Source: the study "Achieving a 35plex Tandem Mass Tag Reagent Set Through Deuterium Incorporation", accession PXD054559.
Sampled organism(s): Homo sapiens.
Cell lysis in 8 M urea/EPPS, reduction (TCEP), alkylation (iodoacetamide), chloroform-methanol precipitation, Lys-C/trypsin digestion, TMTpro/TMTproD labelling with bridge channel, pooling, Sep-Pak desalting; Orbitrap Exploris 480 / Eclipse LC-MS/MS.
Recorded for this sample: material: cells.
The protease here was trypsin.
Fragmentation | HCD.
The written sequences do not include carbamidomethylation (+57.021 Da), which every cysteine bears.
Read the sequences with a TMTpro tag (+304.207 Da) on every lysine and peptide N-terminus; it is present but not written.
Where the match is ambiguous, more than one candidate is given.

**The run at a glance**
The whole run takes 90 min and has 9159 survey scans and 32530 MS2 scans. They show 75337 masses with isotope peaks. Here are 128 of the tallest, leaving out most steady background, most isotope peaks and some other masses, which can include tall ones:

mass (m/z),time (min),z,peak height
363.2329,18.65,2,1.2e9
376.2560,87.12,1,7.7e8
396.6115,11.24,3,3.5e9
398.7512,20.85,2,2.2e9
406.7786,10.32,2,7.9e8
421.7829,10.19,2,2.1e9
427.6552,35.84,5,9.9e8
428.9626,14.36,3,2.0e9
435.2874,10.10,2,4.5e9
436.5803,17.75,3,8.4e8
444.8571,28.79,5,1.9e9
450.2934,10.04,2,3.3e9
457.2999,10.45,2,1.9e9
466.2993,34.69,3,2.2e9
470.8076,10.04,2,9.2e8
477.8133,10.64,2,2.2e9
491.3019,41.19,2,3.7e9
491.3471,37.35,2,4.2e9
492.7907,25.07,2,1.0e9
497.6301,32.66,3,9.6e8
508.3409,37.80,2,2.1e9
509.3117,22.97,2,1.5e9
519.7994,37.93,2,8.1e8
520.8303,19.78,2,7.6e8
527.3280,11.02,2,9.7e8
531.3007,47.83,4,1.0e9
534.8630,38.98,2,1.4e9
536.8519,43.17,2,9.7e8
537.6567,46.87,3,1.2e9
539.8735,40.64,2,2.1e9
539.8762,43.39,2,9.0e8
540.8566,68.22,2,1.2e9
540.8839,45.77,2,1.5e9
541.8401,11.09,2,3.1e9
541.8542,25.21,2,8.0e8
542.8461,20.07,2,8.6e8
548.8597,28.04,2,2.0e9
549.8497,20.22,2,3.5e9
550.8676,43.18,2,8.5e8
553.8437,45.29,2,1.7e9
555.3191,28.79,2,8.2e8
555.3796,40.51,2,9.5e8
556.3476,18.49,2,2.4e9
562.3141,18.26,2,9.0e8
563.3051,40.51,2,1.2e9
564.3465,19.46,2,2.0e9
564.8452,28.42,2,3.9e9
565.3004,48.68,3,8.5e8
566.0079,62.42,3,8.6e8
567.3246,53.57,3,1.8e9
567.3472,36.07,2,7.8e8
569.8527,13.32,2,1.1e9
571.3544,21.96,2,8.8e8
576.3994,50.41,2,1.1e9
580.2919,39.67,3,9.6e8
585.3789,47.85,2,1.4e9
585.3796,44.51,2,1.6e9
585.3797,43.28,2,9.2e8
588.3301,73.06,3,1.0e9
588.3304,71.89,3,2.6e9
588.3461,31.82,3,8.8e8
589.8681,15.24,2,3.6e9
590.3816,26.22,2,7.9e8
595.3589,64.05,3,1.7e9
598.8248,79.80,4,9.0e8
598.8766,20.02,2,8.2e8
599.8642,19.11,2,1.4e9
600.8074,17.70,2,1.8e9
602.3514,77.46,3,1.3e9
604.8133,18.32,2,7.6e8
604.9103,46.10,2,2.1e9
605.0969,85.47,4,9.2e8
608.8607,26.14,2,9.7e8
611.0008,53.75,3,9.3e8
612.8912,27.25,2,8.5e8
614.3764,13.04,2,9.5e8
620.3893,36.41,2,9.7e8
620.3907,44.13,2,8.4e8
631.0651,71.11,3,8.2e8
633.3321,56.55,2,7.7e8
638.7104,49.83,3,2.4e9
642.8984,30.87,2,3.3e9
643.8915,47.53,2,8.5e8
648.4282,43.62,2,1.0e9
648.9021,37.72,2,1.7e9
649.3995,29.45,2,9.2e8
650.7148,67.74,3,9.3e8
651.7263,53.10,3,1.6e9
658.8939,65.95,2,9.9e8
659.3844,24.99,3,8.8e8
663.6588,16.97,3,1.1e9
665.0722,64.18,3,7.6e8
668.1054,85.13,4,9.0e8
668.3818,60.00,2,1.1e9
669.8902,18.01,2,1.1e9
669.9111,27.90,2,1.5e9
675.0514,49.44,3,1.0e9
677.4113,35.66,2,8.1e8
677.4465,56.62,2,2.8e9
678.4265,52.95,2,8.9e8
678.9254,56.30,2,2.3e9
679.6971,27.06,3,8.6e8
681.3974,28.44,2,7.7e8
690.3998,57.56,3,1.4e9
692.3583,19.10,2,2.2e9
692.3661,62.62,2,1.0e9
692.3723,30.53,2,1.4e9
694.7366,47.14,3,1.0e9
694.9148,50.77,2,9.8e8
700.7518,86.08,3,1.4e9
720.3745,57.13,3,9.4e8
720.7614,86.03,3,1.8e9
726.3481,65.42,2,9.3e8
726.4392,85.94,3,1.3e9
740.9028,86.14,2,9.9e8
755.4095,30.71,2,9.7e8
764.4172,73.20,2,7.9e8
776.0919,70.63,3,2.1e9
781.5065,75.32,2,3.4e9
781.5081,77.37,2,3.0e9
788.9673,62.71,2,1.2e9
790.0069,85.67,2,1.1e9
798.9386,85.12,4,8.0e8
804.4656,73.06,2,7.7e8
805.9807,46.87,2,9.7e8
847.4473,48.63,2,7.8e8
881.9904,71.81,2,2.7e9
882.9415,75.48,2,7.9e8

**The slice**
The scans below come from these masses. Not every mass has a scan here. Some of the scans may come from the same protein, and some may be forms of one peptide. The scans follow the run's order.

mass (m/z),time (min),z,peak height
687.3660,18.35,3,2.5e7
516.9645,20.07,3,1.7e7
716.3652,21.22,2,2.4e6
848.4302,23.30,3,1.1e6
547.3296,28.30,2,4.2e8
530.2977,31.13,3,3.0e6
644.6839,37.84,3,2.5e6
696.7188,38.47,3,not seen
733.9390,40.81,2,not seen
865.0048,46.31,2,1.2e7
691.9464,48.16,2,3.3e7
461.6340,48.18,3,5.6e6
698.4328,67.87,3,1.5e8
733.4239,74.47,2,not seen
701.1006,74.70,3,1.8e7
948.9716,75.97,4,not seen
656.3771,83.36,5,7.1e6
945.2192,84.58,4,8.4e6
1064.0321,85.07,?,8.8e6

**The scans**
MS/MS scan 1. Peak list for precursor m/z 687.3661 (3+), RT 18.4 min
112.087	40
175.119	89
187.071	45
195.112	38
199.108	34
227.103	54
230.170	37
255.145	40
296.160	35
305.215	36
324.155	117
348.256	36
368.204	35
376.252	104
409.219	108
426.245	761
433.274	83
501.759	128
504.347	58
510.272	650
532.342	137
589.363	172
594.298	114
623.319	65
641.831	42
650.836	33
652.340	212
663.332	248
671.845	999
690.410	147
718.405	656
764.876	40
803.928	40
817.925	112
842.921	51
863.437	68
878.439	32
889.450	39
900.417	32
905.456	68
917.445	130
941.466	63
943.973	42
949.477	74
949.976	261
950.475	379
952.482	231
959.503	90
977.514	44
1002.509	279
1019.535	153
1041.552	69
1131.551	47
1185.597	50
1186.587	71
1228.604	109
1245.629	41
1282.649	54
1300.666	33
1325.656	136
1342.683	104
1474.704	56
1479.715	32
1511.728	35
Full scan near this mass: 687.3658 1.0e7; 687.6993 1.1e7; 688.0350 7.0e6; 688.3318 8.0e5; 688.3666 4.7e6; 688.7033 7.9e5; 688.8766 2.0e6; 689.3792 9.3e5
Ion assignments:
671.845	y(13)++
426.245	y(4)
718.405	b(5)
510.272	y(10)++
1002.509	y(10)-NH3
663.332	y(13)-NH3++
652.340	y(6)
589.363	b(4)
1019.535	y(10)
690.410	a(5)
532.342	b(3)
1325.656	y(13)-NH3
501.759	y(10)-NH3++
324.155	internal EPP
594.298	internal PEPGGR
817.925	b(14)++
1228.604	y(12)-NH3
409.219	y(4)-NH3
376.252	b(1)
1342.683	y(13)
175.119	y(1)
433.274	b(2)
1041.552	b(8)
905.456	y(9)-NH3
623.319	y(12)++
504.347	a(3)
227.103	internal EP
842.921	y(17)++
1131.551	y(11)-NH3
187.071	internal GE
1245.629	y(12)
764.876	y(15)++
112.087	imm(R-NH3)
255.145	y(2)-NH3
195.112	internal PP
348.256	a(1)
305.215	tag ion
1511.728	y(15)-NH3
368.204	internal PGGR
199.108	internal EP-CO
Ranked matches:
1) AGVGEPPEPGGRPEPGPR (prob. 0.99)
From: Proteasome activator complex subunit 4 (PSME4, Q14997)

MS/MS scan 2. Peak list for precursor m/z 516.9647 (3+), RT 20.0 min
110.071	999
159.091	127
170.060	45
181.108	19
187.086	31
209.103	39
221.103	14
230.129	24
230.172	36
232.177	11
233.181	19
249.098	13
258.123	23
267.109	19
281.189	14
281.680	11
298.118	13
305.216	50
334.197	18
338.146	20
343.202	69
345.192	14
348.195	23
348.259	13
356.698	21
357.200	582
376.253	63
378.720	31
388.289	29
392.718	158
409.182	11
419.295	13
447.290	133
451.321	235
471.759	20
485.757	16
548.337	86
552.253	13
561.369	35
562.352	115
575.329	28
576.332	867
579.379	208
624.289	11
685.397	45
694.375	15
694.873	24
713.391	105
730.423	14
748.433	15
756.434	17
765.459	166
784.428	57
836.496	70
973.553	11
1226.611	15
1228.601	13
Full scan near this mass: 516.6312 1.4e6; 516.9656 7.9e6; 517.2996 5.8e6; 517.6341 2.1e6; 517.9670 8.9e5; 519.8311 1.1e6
Ion assignments:
110.071	imm(H)
576.332	b(3)
357.200	b(4)++
451.321	y(1)
579.379	y(2)
765.459	y(3)
392.718	b(5)++
447.290	b(2)
159.091	imm(W)
562.352	y(2)-NH3
713.391	b(4)
548.337	a(3)
836.496	y(4)
376.253	b(1)
784.428	b(5)
305.216	tag ion
685.397	a(4)
209.103	internal HA
561.369	y(2)-H2O
230.129	internal AW-CO
348.195	b(4)-H2O++
258.123	internal AW
338.146	internal AEH
267.109	internal EH
181.108	internal HA-CO
756.434	a(5)
485.757	b(6)++
748.433	y(3)-NH3
419.295	a(2)
249.098	internal EH-H2O
348.259	a(1)
409.182	internal AEHA
281.680	y(2)-NH3++
973.553	y(5)
Ranked matches:
1) AAEHAWQK (prob. 0.99)
From: Ubiquitin carboxyl-terminal hydrolase 8 (USP8, P40818)

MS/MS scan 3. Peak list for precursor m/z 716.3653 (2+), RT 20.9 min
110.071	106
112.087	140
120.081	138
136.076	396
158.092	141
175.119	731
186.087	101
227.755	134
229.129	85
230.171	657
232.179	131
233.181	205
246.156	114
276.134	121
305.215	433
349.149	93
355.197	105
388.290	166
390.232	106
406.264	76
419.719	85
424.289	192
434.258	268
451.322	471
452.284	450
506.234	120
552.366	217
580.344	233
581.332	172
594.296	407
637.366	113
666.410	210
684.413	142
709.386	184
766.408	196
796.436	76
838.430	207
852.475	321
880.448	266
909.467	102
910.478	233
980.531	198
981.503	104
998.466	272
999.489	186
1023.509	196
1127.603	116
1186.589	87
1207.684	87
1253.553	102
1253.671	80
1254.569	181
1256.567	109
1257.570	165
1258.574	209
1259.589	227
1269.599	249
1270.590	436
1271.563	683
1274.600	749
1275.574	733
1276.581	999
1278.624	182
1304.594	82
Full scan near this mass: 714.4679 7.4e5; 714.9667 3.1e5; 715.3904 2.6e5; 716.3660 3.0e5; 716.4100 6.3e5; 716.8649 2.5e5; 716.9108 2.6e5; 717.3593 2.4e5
Ion assignments:
175.119	y(1)
305.215	tag ion
594.296	y(5)
136.076	imm(Y)
998.466	y(8)
434.258	b(1)
838.430	b(4)
1023.509	b(6)
709.386	b(3)
581.332	b(2)
158.092	y(1)-NH3
112.087	imm(R-NH3)
120.081	imm(F)
506.234	y(4)-NH3
246.156	y(2)
909.467	b(5)
349.149	internal ANY
1186.589	b(7)
229.129	y(2)-NH3
406.264	a(1)
Ranked matches:
1) EFQEANYAR (prob. 0.99)
From: Polyhomeotic-like protein 1 (PHC1, P78364)
Further peaks fit a co-eluting peptide: FQGENTK [z=2] - y(1) 451.322, y(2) 552.366, b(2) 580.344, b(3) 637.366, y(3) 666.410, b(4) 766.408, y(5) 852.475, b(5) 880.448, y(6) 980.531, b(6) 981.503

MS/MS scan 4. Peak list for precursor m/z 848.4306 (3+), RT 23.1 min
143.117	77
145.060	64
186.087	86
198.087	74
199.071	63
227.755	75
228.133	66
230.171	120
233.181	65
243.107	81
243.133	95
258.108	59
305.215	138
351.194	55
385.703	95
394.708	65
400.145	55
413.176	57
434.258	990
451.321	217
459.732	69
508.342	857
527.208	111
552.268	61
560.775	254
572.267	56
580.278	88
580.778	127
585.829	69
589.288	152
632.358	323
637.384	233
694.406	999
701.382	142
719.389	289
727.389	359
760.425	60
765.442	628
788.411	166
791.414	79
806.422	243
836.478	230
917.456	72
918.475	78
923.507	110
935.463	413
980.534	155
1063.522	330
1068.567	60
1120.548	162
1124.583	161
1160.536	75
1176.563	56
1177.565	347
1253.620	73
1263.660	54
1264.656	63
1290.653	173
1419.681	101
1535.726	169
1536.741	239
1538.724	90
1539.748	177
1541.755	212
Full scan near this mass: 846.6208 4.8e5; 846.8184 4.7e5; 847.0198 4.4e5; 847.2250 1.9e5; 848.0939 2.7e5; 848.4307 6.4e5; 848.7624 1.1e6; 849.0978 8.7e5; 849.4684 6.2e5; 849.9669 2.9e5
Ion assignments:
694.406	y(4)
434.258	b(1)
508.342	y(2)
765.442	y(5)
935.463	b(6)
1177.565	b(9)
1063.522	b(7)
632.358	b(3)
719.389	b(4)
806.422	b(5)
637.384	y(3)
836.478	y(6)
451.321	y(1)
1290.653	b(10)
788.411	b(5)-H2O
1120.548	b(8)
1124.583	y(10)
980.534	y(8)
701.382	b(4)-H2O
305.215	tag ion
923.507	y(7)
1419.681	b(11)
243.133	internal LE
186.087	internal QG
243.107	internal QGG
1160.536	b(9)-NH3
1253.620	y(11)
917.456	b(6)-H2O
228.133	internal GGL
145.060	internal GS
258.108	internal EQ
Ranked matches:
1) EPTSSEQGGLEGSGSAAGEGK (prob. 0.99)
From: UBX domain-containing protein 1 (UBXN1, Q04323)

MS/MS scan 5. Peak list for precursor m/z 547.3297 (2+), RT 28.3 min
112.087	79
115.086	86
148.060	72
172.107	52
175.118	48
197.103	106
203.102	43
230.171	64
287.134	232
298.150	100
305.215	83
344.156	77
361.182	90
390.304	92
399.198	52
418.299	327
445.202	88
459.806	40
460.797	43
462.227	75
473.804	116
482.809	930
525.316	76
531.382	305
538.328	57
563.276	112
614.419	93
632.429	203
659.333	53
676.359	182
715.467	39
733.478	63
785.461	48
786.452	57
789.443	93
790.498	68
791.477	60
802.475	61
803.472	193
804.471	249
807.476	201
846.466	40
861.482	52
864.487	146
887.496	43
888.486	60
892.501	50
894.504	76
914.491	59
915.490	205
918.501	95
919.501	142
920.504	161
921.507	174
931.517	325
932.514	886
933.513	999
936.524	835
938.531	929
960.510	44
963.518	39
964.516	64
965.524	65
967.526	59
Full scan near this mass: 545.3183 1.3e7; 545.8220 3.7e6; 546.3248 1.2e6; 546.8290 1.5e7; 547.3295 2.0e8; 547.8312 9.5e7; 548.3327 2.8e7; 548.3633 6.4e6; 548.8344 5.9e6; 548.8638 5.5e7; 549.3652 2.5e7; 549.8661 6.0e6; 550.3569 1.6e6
Ion assignments:
418.299	b(1)
531.382	b(2)
287.134	y(2)-NH3
632.429	b(3)
676.359	y(6)
473.804	b(6)++
563.276	y(5)
614.419	b(3)-H2O
390.304	a(1)
361.182	y(3)
445.202	y(4)-NH3
305.215	tag ion
112.087	imm(R-NH3)
344.156	y(3)-NH3
462.227	y(4)
148.060	y(1)
790.498	b(5)
733.478	b(4)
538.328	precursor-H2O++
659.333	y(6)-NH3
715.467	b(4)-H2O
Ranked matches:
1) LLTTGRE (prob. 0.98)
From: Vacuolar protein sorting-associated protein VTA1 homolog (VTA1, Q9NP79)

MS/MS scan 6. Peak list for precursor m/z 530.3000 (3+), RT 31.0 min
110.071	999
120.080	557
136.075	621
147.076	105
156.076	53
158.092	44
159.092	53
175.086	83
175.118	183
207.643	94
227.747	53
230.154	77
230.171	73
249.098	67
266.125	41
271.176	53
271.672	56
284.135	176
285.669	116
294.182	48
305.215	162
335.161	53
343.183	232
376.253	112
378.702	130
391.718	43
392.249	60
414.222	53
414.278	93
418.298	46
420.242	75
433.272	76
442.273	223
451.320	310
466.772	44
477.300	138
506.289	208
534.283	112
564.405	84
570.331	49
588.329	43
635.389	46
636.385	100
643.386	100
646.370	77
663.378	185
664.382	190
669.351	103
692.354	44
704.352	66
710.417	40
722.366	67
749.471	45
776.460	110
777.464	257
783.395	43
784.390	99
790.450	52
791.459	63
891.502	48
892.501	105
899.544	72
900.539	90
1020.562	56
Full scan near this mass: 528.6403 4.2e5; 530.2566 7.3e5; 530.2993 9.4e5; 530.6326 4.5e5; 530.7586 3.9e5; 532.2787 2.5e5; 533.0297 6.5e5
Ion assignments:
110.071	imm(H)
120.080	imm(F)
442.273	b(1)
175.118	y(1)
305.215	tag ion
285.669	b(2)++
643.386	y(5)
414.278	a(1)
271.176	y(2)-NH3
790.450	y(6)
570.331	b(2)
891.502	y(7)
158.092	y(1)-NH3
Ranked matches:
1) HQQTFLNQLR (prob. 0.99)
From: Ubiquitin carboxyl-terminal hydrolase 25 (USP25, Q9UHP3)

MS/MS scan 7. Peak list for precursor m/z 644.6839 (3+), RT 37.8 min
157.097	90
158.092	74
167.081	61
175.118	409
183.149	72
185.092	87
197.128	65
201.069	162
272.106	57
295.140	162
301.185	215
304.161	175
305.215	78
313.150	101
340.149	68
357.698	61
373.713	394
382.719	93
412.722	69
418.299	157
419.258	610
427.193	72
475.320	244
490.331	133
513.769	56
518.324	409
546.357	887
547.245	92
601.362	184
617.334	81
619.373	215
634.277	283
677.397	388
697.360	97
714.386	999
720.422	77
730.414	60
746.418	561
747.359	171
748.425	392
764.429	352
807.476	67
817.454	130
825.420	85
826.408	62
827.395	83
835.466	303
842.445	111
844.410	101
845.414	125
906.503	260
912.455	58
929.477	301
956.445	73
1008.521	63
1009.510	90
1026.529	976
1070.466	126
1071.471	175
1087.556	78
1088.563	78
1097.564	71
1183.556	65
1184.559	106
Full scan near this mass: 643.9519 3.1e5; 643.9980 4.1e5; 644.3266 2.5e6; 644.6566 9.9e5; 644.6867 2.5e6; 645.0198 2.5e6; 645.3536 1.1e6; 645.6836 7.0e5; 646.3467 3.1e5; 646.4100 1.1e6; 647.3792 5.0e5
Ion assignments:
714.386	y(6)
1026.529	y(9)
546.357	b(3)
746.418	b(5)-H2O
175.118	y(1)
677.397	b(4)
764.429	b(5)
835.466	b(6)
929.477	y(8)
906.503	b(7)
475.320	b(2)
295.140	internal PSQ-H2O
418.299	b(1)
817.454	b(6)-H2O
842.445	y(7)
313.150	internal PSQ
697.360	y(6)-NH3
157.097	internal PS-CO
1009.510	y(9)-NH3
185.092	internal PS
825.420	y(7)-NH3
617.334	y(5)
305.215	tag ion
158.092	y(1)-NH3
427.193	internal SQPN
1097.564	y(10)
412.722	y(7)-H2O++
807.476	a(6)
1008.521	y(9)-H2O
167.081	internal PS-H2O
357.698	y(6)++
912.455	y(8)-NH3
513.769	y(9)++
Ranked matches:
1) LGAMSAAPSQPNSQIR (prob. 0.99)
From: Death-inducer obliterator 1 (DIDO1, Q9BTC0)

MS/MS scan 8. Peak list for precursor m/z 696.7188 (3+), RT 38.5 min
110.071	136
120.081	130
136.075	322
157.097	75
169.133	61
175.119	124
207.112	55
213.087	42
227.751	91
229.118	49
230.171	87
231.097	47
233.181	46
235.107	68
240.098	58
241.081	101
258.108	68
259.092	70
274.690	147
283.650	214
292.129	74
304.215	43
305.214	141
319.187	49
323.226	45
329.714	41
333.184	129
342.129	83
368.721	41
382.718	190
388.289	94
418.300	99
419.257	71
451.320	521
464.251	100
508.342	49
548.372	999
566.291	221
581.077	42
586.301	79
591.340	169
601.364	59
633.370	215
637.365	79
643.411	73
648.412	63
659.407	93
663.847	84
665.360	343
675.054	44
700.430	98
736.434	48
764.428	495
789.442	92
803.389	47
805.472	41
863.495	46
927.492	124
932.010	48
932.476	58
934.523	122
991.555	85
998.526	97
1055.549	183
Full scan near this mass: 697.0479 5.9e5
Ion assignments:
548.372	y(2)
451.320	y(1)
764.428	b(4)
665.360	b(3)
136.075	imm(Y)
566.291	b(2)
1055.549	b(7)
274.690	y(2)++
305.214	tag ion
927.492	b(5)
934.523	y(5)
241.081	internal EE-H2O
700.430	b(4)-CH4SO
998.526	b(6)
659.407	y(3)-NH3
991.555	b(7)-CH4SO
637.365	a(3)
157.097	internal GV
292.129	internal YAG
419.257	b(1)
259.092	internal EE
235.107	internal YA
258.108	internal EQ
601.364	b(3)-CH4SO
240.098	internal EQ-H2O
207.112	internal YA-CO
229.118	internal VE
736.434	a(4)
231.097	internal EE-CO
863.495	b(5)-CH4SO
805.472	y(4)
Ranked matches:
1) NM[+15.9949]VVYAGVEEQPK (prob. 0.90)
From: Proteasome activator complex subunit 4 (PSME4, Q14997)

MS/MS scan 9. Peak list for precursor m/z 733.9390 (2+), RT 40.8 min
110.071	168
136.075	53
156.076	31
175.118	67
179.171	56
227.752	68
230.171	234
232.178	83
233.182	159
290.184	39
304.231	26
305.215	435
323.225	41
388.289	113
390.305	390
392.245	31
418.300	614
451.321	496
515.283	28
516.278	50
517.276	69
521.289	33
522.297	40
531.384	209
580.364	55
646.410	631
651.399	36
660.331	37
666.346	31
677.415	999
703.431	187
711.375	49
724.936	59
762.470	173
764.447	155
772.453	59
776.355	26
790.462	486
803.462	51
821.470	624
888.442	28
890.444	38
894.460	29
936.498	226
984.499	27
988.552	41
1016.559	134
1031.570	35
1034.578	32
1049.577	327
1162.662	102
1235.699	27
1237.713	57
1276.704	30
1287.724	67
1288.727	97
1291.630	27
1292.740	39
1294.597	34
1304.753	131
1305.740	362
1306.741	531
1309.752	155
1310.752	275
Ion assignments:
677.415	y(3)
646.410	b(3)
821.470	y(5)
418.300	b(1)
451.321	y(1)
790.462	b(5)
305.215	tag ion
390.305	a(1)
1049.577	y(7)
936.498	y(6)
531.384	b(2)
703.431	b(4)
762.470	a(5)
764.447	y(4)
1016.559	b(7)
724.936	precursor-H2O++
772.453	b(5)-H2O
580.364	y(2)
803.462	y(5)-H2O
1031.570	y(7)-H2O
Ranked matches:
1) ILDGSPEK (prob. 0.99)
From: Peroxisomal acyl-coenzyme A oxidase 1 (ACOX1, Q15067)

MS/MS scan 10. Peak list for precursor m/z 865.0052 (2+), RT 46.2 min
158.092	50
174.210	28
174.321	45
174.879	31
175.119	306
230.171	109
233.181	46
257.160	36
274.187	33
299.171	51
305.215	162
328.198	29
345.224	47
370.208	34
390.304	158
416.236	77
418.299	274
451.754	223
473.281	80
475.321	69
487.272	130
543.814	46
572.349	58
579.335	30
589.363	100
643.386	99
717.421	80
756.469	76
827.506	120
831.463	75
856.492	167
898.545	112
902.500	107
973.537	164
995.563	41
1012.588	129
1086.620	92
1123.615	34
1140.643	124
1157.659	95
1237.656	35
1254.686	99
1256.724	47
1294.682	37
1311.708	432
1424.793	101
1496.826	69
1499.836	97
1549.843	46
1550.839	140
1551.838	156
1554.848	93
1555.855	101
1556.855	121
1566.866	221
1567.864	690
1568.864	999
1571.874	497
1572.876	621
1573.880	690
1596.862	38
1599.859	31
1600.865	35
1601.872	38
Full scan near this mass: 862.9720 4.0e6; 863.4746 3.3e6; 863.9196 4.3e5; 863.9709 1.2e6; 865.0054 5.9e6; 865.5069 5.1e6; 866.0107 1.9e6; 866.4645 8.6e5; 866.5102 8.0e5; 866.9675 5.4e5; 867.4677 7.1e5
Ion assignments:
1311.708	y(13)
175.119	y(1)
418.299	b(1)
856.492	precursor-NH3++
973.537	b(7)
305.215	tag ion
390.304	a(1)
1012.588	y(10)
1140.643	y(11)
827.506	y(8)
898.545	y(9)
902.500	b(6)
589.363	b(3)
1254.686	y(12)
643.386	y(6)
1157.659	b(9)
1086.620	b(8)
473.281	y(4)
717.421	b(4)
756.469	y(7)
831.463	b(5)
475.321	b(2)
572.349	y(5)
299.171	internal AVQ
158.092	y(1)-NH3
345.224	y(3)
1256.724	b(10)
995.563	y(10)-NH3
1294.682	y(13)-NH3
257.160	y(2)-NH3
1237.656	y(12)-NH3
370.208	internal NAAL
1123.615	y(11)-NH3
274.187	y(2)
328.198	y(3)-NH3
Ranked matches:
1) LGNQNAALAVQAVR (prob. 0.99)
From: Arf-GAP with GTPase, ANK repeat and PH domain-containing protein 3 (AGAP3, Q96P47)

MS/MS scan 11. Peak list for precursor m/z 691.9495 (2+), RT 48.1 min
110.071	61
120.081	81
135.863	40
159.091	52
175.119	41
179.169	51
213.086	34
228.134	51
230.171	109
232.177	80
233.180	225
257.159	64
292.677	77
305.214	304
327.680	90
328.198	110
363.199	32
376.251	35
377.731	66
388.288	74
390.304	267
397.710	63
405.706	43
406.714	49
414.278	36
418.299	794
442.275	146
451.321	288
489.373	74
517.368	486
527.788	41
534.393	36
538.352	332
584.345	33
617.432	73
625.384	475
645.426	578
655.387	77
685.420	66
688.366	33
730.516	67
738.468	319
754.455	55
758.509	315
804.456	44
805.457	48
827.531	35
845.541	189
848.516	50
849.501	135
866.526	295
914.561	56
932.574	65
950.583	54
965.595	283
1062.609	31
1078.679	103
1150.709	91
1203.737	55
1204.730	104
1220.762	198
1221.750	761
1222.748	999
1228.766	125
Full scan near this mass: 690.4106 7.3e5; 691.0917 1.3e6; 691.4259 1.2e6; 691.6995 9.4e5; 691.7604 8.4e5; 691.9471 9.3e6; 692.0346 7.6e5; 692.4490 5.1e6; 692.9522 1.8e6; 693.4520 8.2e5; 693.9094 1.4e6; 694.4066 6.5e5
Ion assignments:
418.299	b(1)
645.426	b(3)
517.368	b(2)
625.384	y(3)
538.352	y(2)
738.468	y(4)
758.509	b(4)
305.214	tag ion
866.526	y(5)
451.321	y(1)
965.595	y(6)
390.304	a(1)
845.541	b(5)
849.501	y(5)-NH3
489.373	a(2)
617.432	a(3)
730.516	a(4)
932.574	b(6)
914.561	b(6)-H2O
228.134	internal VQ
848.516	y(5)-H2O
827.531	b(5)-H2O
Ranked matches:
1) LVQLSSK (prob. 0.99)
From: Epidermal growth factor receptor kinase substrate 8-like protein 2 (EPS8L2, Q9H6S3)

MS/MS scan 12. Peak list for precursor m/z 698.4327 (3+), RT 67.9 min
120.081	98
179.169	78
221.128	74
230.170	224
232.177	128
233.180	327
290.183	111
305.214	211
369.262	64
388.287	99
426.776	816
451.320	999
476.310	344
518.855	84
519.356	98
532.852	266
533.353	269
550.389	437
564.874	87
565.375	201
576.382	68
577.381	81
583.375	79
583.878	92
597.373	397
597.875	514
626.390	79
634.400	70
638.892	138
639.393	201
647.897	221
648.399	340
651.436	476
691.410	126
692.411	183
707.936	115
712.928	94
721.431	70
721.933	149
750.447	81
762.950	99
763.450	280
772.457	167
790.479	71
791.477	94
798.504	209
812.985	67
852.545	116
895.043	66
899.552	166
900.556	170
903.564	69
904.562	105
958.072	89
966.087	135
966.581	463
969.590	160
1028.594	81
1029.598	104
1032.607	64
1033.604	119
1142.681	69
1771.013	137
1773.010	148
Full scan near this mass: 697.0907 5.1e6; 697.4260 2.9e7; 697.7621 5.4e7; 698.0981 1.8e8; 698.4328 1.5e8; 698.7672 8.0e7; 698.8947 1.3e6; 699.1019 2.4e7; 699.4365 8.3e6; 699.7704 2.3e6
Ion assignments:
451.320	y(1)
426.776	b(2)++
597.875	b(5)++ isotope
651.436	y(3)
550.389	y(2)
597.373	b(5)++
476.310	b(3)++
648.399	b(6)++ isotope
763.450	b(8)-H2O++ isotope
533.353	b(4)++ isotope
532.852	b(4)++
647.897	b(6)++
305.214	tag ion
798.504	y(4)
639.393	b(6)-H2O++ isotope
900.556	y(5) isotope
899.552	y(5)
721.933	b(7)++ isotope
638.892	b(6)-H2O++
852.545	b(2)
1029.598	y(6) isotope
762.950	b(8)-H2O++
120.081	imm(F)
1028.594	y(6)
721.431	b(7)++
369.262	b(1)++
Ranked matches:
1) KDVLETFTVK at M+1 (prob. 0.90)

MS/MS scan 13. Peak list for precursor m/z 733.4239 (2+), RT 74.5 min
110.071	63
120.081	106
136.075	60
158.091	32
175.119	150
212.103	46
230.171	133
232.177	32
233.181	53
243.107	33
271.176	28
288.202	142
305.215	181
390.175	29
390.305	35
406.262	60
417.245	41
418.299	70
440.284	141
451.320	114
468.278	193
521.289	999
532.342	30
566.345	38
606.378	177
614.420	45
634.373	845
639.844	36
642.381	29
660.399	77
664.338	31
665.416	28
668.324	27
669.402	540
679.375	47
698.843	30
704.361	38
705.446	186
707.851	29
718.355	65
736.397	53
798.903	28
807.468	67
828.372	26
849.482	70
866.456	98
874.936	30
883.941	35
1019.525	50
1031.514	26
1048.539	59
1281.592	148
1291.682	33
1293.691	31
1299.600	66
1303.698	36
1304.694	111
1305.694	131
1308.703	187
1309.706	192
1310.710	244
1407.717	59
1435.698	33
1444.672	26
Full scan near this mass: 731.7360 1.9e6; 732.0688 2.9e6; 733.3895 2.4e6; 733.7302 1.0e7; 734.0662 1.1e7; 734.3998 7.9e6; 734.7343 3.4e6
Ion assignments:
305.215	tag ion
175.119	y(1)
288.202	y(2)
120.081	imm(F)
660.399	b(3)
418.299	b(1)
807.468	b(4)
1048.539	y(8)
417.245	y(3)
390.305	a(1)
158.091	y(1)-NH3
532.342	b(2)
271.176	y(2)-NH3
1031.514	y(8)-NH3
Ranked matches:
1) INQFIEEIR (prob. 0.90)
From: Intraflagellar transport protein 74 homolog (IFT74, Q96LB3)

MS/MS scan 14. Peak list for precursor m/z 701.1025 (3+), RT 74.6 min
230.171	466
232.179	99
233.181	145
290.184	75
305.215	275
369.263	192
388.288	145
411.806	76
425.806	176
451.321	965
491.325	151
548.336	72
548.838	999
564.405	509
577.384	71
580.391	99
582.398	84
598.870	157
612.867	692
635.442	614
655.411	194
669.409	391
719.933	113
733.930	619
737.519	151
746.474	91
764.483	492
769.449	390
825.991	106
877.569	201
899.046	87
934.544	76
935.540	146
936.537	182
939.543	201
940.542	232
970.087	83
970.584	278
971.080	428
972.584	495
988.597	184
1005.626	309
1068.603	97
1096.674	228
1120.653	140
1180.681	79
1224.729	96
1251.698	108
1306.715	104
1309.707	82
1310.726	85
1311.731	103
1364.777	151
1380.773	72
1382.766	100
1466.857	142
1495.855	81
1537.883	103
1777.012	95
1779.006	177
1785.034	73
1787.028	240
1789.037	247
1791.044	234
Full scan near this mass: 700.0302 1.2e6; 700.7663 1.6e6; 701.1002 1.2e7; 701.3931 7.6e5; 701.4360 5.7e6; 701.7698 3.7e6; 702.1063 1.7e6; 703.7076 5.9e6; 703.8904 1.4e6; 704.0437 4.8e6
Ion assignments:
548.838	b(4)++
451.321	y(1)
612.867	b(5)++
733.930	b(7)++
635.442	y(3)
564.405	y(2)
764.483	y(4)
669.409	b(6)++
769.449	b(8)++
1005.626	y(6)
305.215	tag ion
1096.674	b(4)
877.569	y(5)
369.263	b(1)++
988.597	y(6)-NH3
425.806	b(2)++
491.325	b(3)++
1364.777	y(9)
737.519	b(1)
1466.857	b(7)
1120.653	y(7)
1251.698	y(8)
825.991	b(9)++
1537.883	b(8)
1224.729	b(5)
746.474	y(4)-H2O
Ranked matches:
1) KLMDQLEALK (prob. 0.99)
From: Vacuolar protein sorting-associated protein VTA1 homolog (VTA1, Q9NP79)

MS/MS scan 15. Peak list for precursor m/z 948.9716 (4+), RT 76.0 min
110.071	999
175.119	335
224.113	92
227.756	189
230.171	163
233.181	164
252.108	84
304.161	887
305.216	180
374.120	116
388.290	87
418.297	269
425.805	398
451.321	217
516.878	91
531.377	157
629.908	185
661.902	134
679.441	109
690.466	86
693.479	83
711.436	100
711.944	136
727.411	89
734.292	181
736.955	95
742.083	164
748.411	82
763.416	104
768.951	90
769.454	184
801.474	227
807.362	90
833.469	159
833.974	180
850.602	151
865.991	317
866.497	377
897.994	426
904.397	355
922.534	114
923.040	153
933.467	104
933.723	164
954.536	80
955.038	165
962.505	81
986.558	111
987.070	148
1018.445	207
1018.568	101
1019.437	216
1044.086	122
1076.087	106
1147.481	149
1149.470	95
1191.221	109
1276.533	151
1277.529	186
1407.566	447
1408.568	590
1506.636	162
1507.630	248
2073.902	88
Ion assignments:
110.071	imm(H)
304.161	y(2)
1408.568	y(12) isotope
1407.566	y(12)
897.994	b(10)++
425.805	b(2)++
904.397	y(8)
175.119	y(1)
418.297	b(1)
1507.630	y(13) isotope
1018.445	y(9)
1277.529	y(11) isotope
734.292	y(6)
305.216	tag ion
833.974	b(9)++ isotope
955.038	b(11)++ isotope
1506.636	y(13)
833.469	b(9)++
1276.533	y(11)
850.602	b(2)
1147.481	y(10)
711.944	b(7)++ isotope
661.902	b(6)++
374.120	internal DEE
1018.568	b(12)++
711.436	b(7)++
224.113	internal NH-CO
768.951	b(8)++
252.108	internal NH
954.536	b(11)++
Ranked matches:
1) LKPLM[+15.9949]DVDEEIQNHVMEENGIGEEDER (prob. 0.99)
From: Proteasome activator complex subunit 4 (PSME4, Q14997)

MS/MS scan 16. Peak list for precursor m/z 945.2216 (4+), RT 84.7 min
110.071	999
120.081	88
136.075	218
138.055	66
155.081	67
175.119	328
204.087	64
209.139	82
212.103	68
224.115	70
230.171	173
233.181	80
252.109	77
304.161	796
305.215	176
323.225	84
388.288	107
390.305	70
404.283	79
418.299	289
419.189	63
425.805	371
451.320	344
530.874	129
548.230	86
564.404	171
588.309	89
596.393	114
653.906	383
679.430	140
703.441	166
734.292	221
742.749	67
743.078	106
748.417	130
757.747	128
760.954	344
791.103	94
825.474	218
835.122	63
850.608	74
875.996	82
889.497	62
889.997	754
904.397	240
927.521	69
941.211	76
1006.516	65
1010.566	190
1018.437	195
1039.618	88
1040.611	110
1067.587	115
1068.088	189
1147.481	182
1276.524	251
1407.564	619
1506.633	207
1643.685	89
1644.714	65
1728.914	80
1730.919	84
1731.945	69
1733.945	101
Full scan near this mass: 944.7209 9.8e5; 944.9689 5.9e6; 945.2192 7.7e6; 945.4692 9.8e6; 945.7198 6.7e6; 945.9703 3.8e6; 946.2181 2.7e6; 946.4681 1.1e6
Ion assignments:
110.071	imm(H)
304.161	y(2)
889.997	b(10)++
1407.564	y(12)
653.906	b(6)++
425.805	b(2)++
760.954	b(8)++
175.119	y(1)
418.299	b(1)
1276.524	y(11)
904.397	y(8)
734.292	y(6)
825.474	b(9)++
1506.633	y(13)
1018.437	y(9)
1010.566	b(12)++
1068.088	b(13)++ isotope
1147.481	y(10)
305.215	tag ion
703.441	b(7)++
530.874	b(4)++
757.747	b(14)+++
1067.587	b(13)++
596.393	b(5)++
1643.685	y(14)
548.230	y(4)
252.109	internal NH
850.608	b(2)
224.115	internal NH-CO
390.305	a(1)
419.189	y(3)
Ranked matches:
1) LKPLMDVDEEIQNHVMEENGIGEEDER at M+1 (prob. 0.98)
From: Proteasome activator complex subunit 4 (PSME4, Q14997)

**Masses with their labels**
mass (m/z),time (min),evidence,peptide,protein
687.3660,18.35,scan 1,AGVGEPPEPGGRPEPGPR,PSME4
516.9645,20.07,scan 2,AAEHAWQK,USP8
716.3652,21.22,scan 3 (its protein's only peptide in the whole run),EFQEANYAR,PHC1 (rests on one peptide)
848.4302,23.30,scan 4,EPTSSEQGGLEGSGSAAGEGK,UBXN1
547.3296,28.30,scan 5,LLTTGRE,VTA1
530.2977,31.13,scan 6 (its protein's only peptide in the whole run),HQQTFLNQLR,USP25 (rests on one peptide)
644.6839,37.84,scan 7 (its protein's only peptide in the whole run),LGAMSAAPSQPNSQIR,DIDO1 (rests on one peptide)
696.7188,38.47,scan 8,NM[+15.9949]VVYAGVEEQPK,PSME4
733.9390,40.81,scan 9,ILDGSPEK,ACOX1
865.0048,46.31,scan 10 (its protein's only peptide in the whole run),LGNQNAALAVQAVR,AGAP3 (rests on one peptide)
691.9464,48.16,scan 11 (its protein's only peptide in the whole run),LVQLSSK,EPS8L2 (rests on one peptide)
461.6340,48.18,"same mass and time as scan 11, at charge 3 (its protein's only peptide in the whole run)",LVQLSSK,EPS8L2 (rests on one peptide)
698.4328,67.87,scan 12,KDVLETFTVK at M+1,-
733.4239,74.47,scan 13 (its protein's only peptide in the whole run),INQFIEEIR,IFT74 (rests on one peptide)
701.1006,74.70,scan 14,KLMDQLEALK,VTA1
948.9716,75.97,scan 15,LKPLM[+15.9949]DVDEEIQNHVMEENGIGEEDER,PSME4
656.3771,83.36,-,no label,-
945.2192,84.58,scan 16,LKPLMDVDEEIQNHVMEENGIGEEDER at M+1,PSME4
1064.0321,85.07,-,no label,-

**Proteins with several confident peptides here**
- Scans 1, 8, 15 and 16: 3 peptides of Proteasome activator complex subunit 4 (PSME4, Q14997). These scans cover residues 7-24, 1282-1294 and 1541-1567 of its 1843 residues.
- Scans 5 and 14: 2 peptides of Vacuolar protein sorting-associated protein VTA1 homolog (VTA1, Q9NP79). These scans cover residues 62-71 and 301-307 of its 307 residues.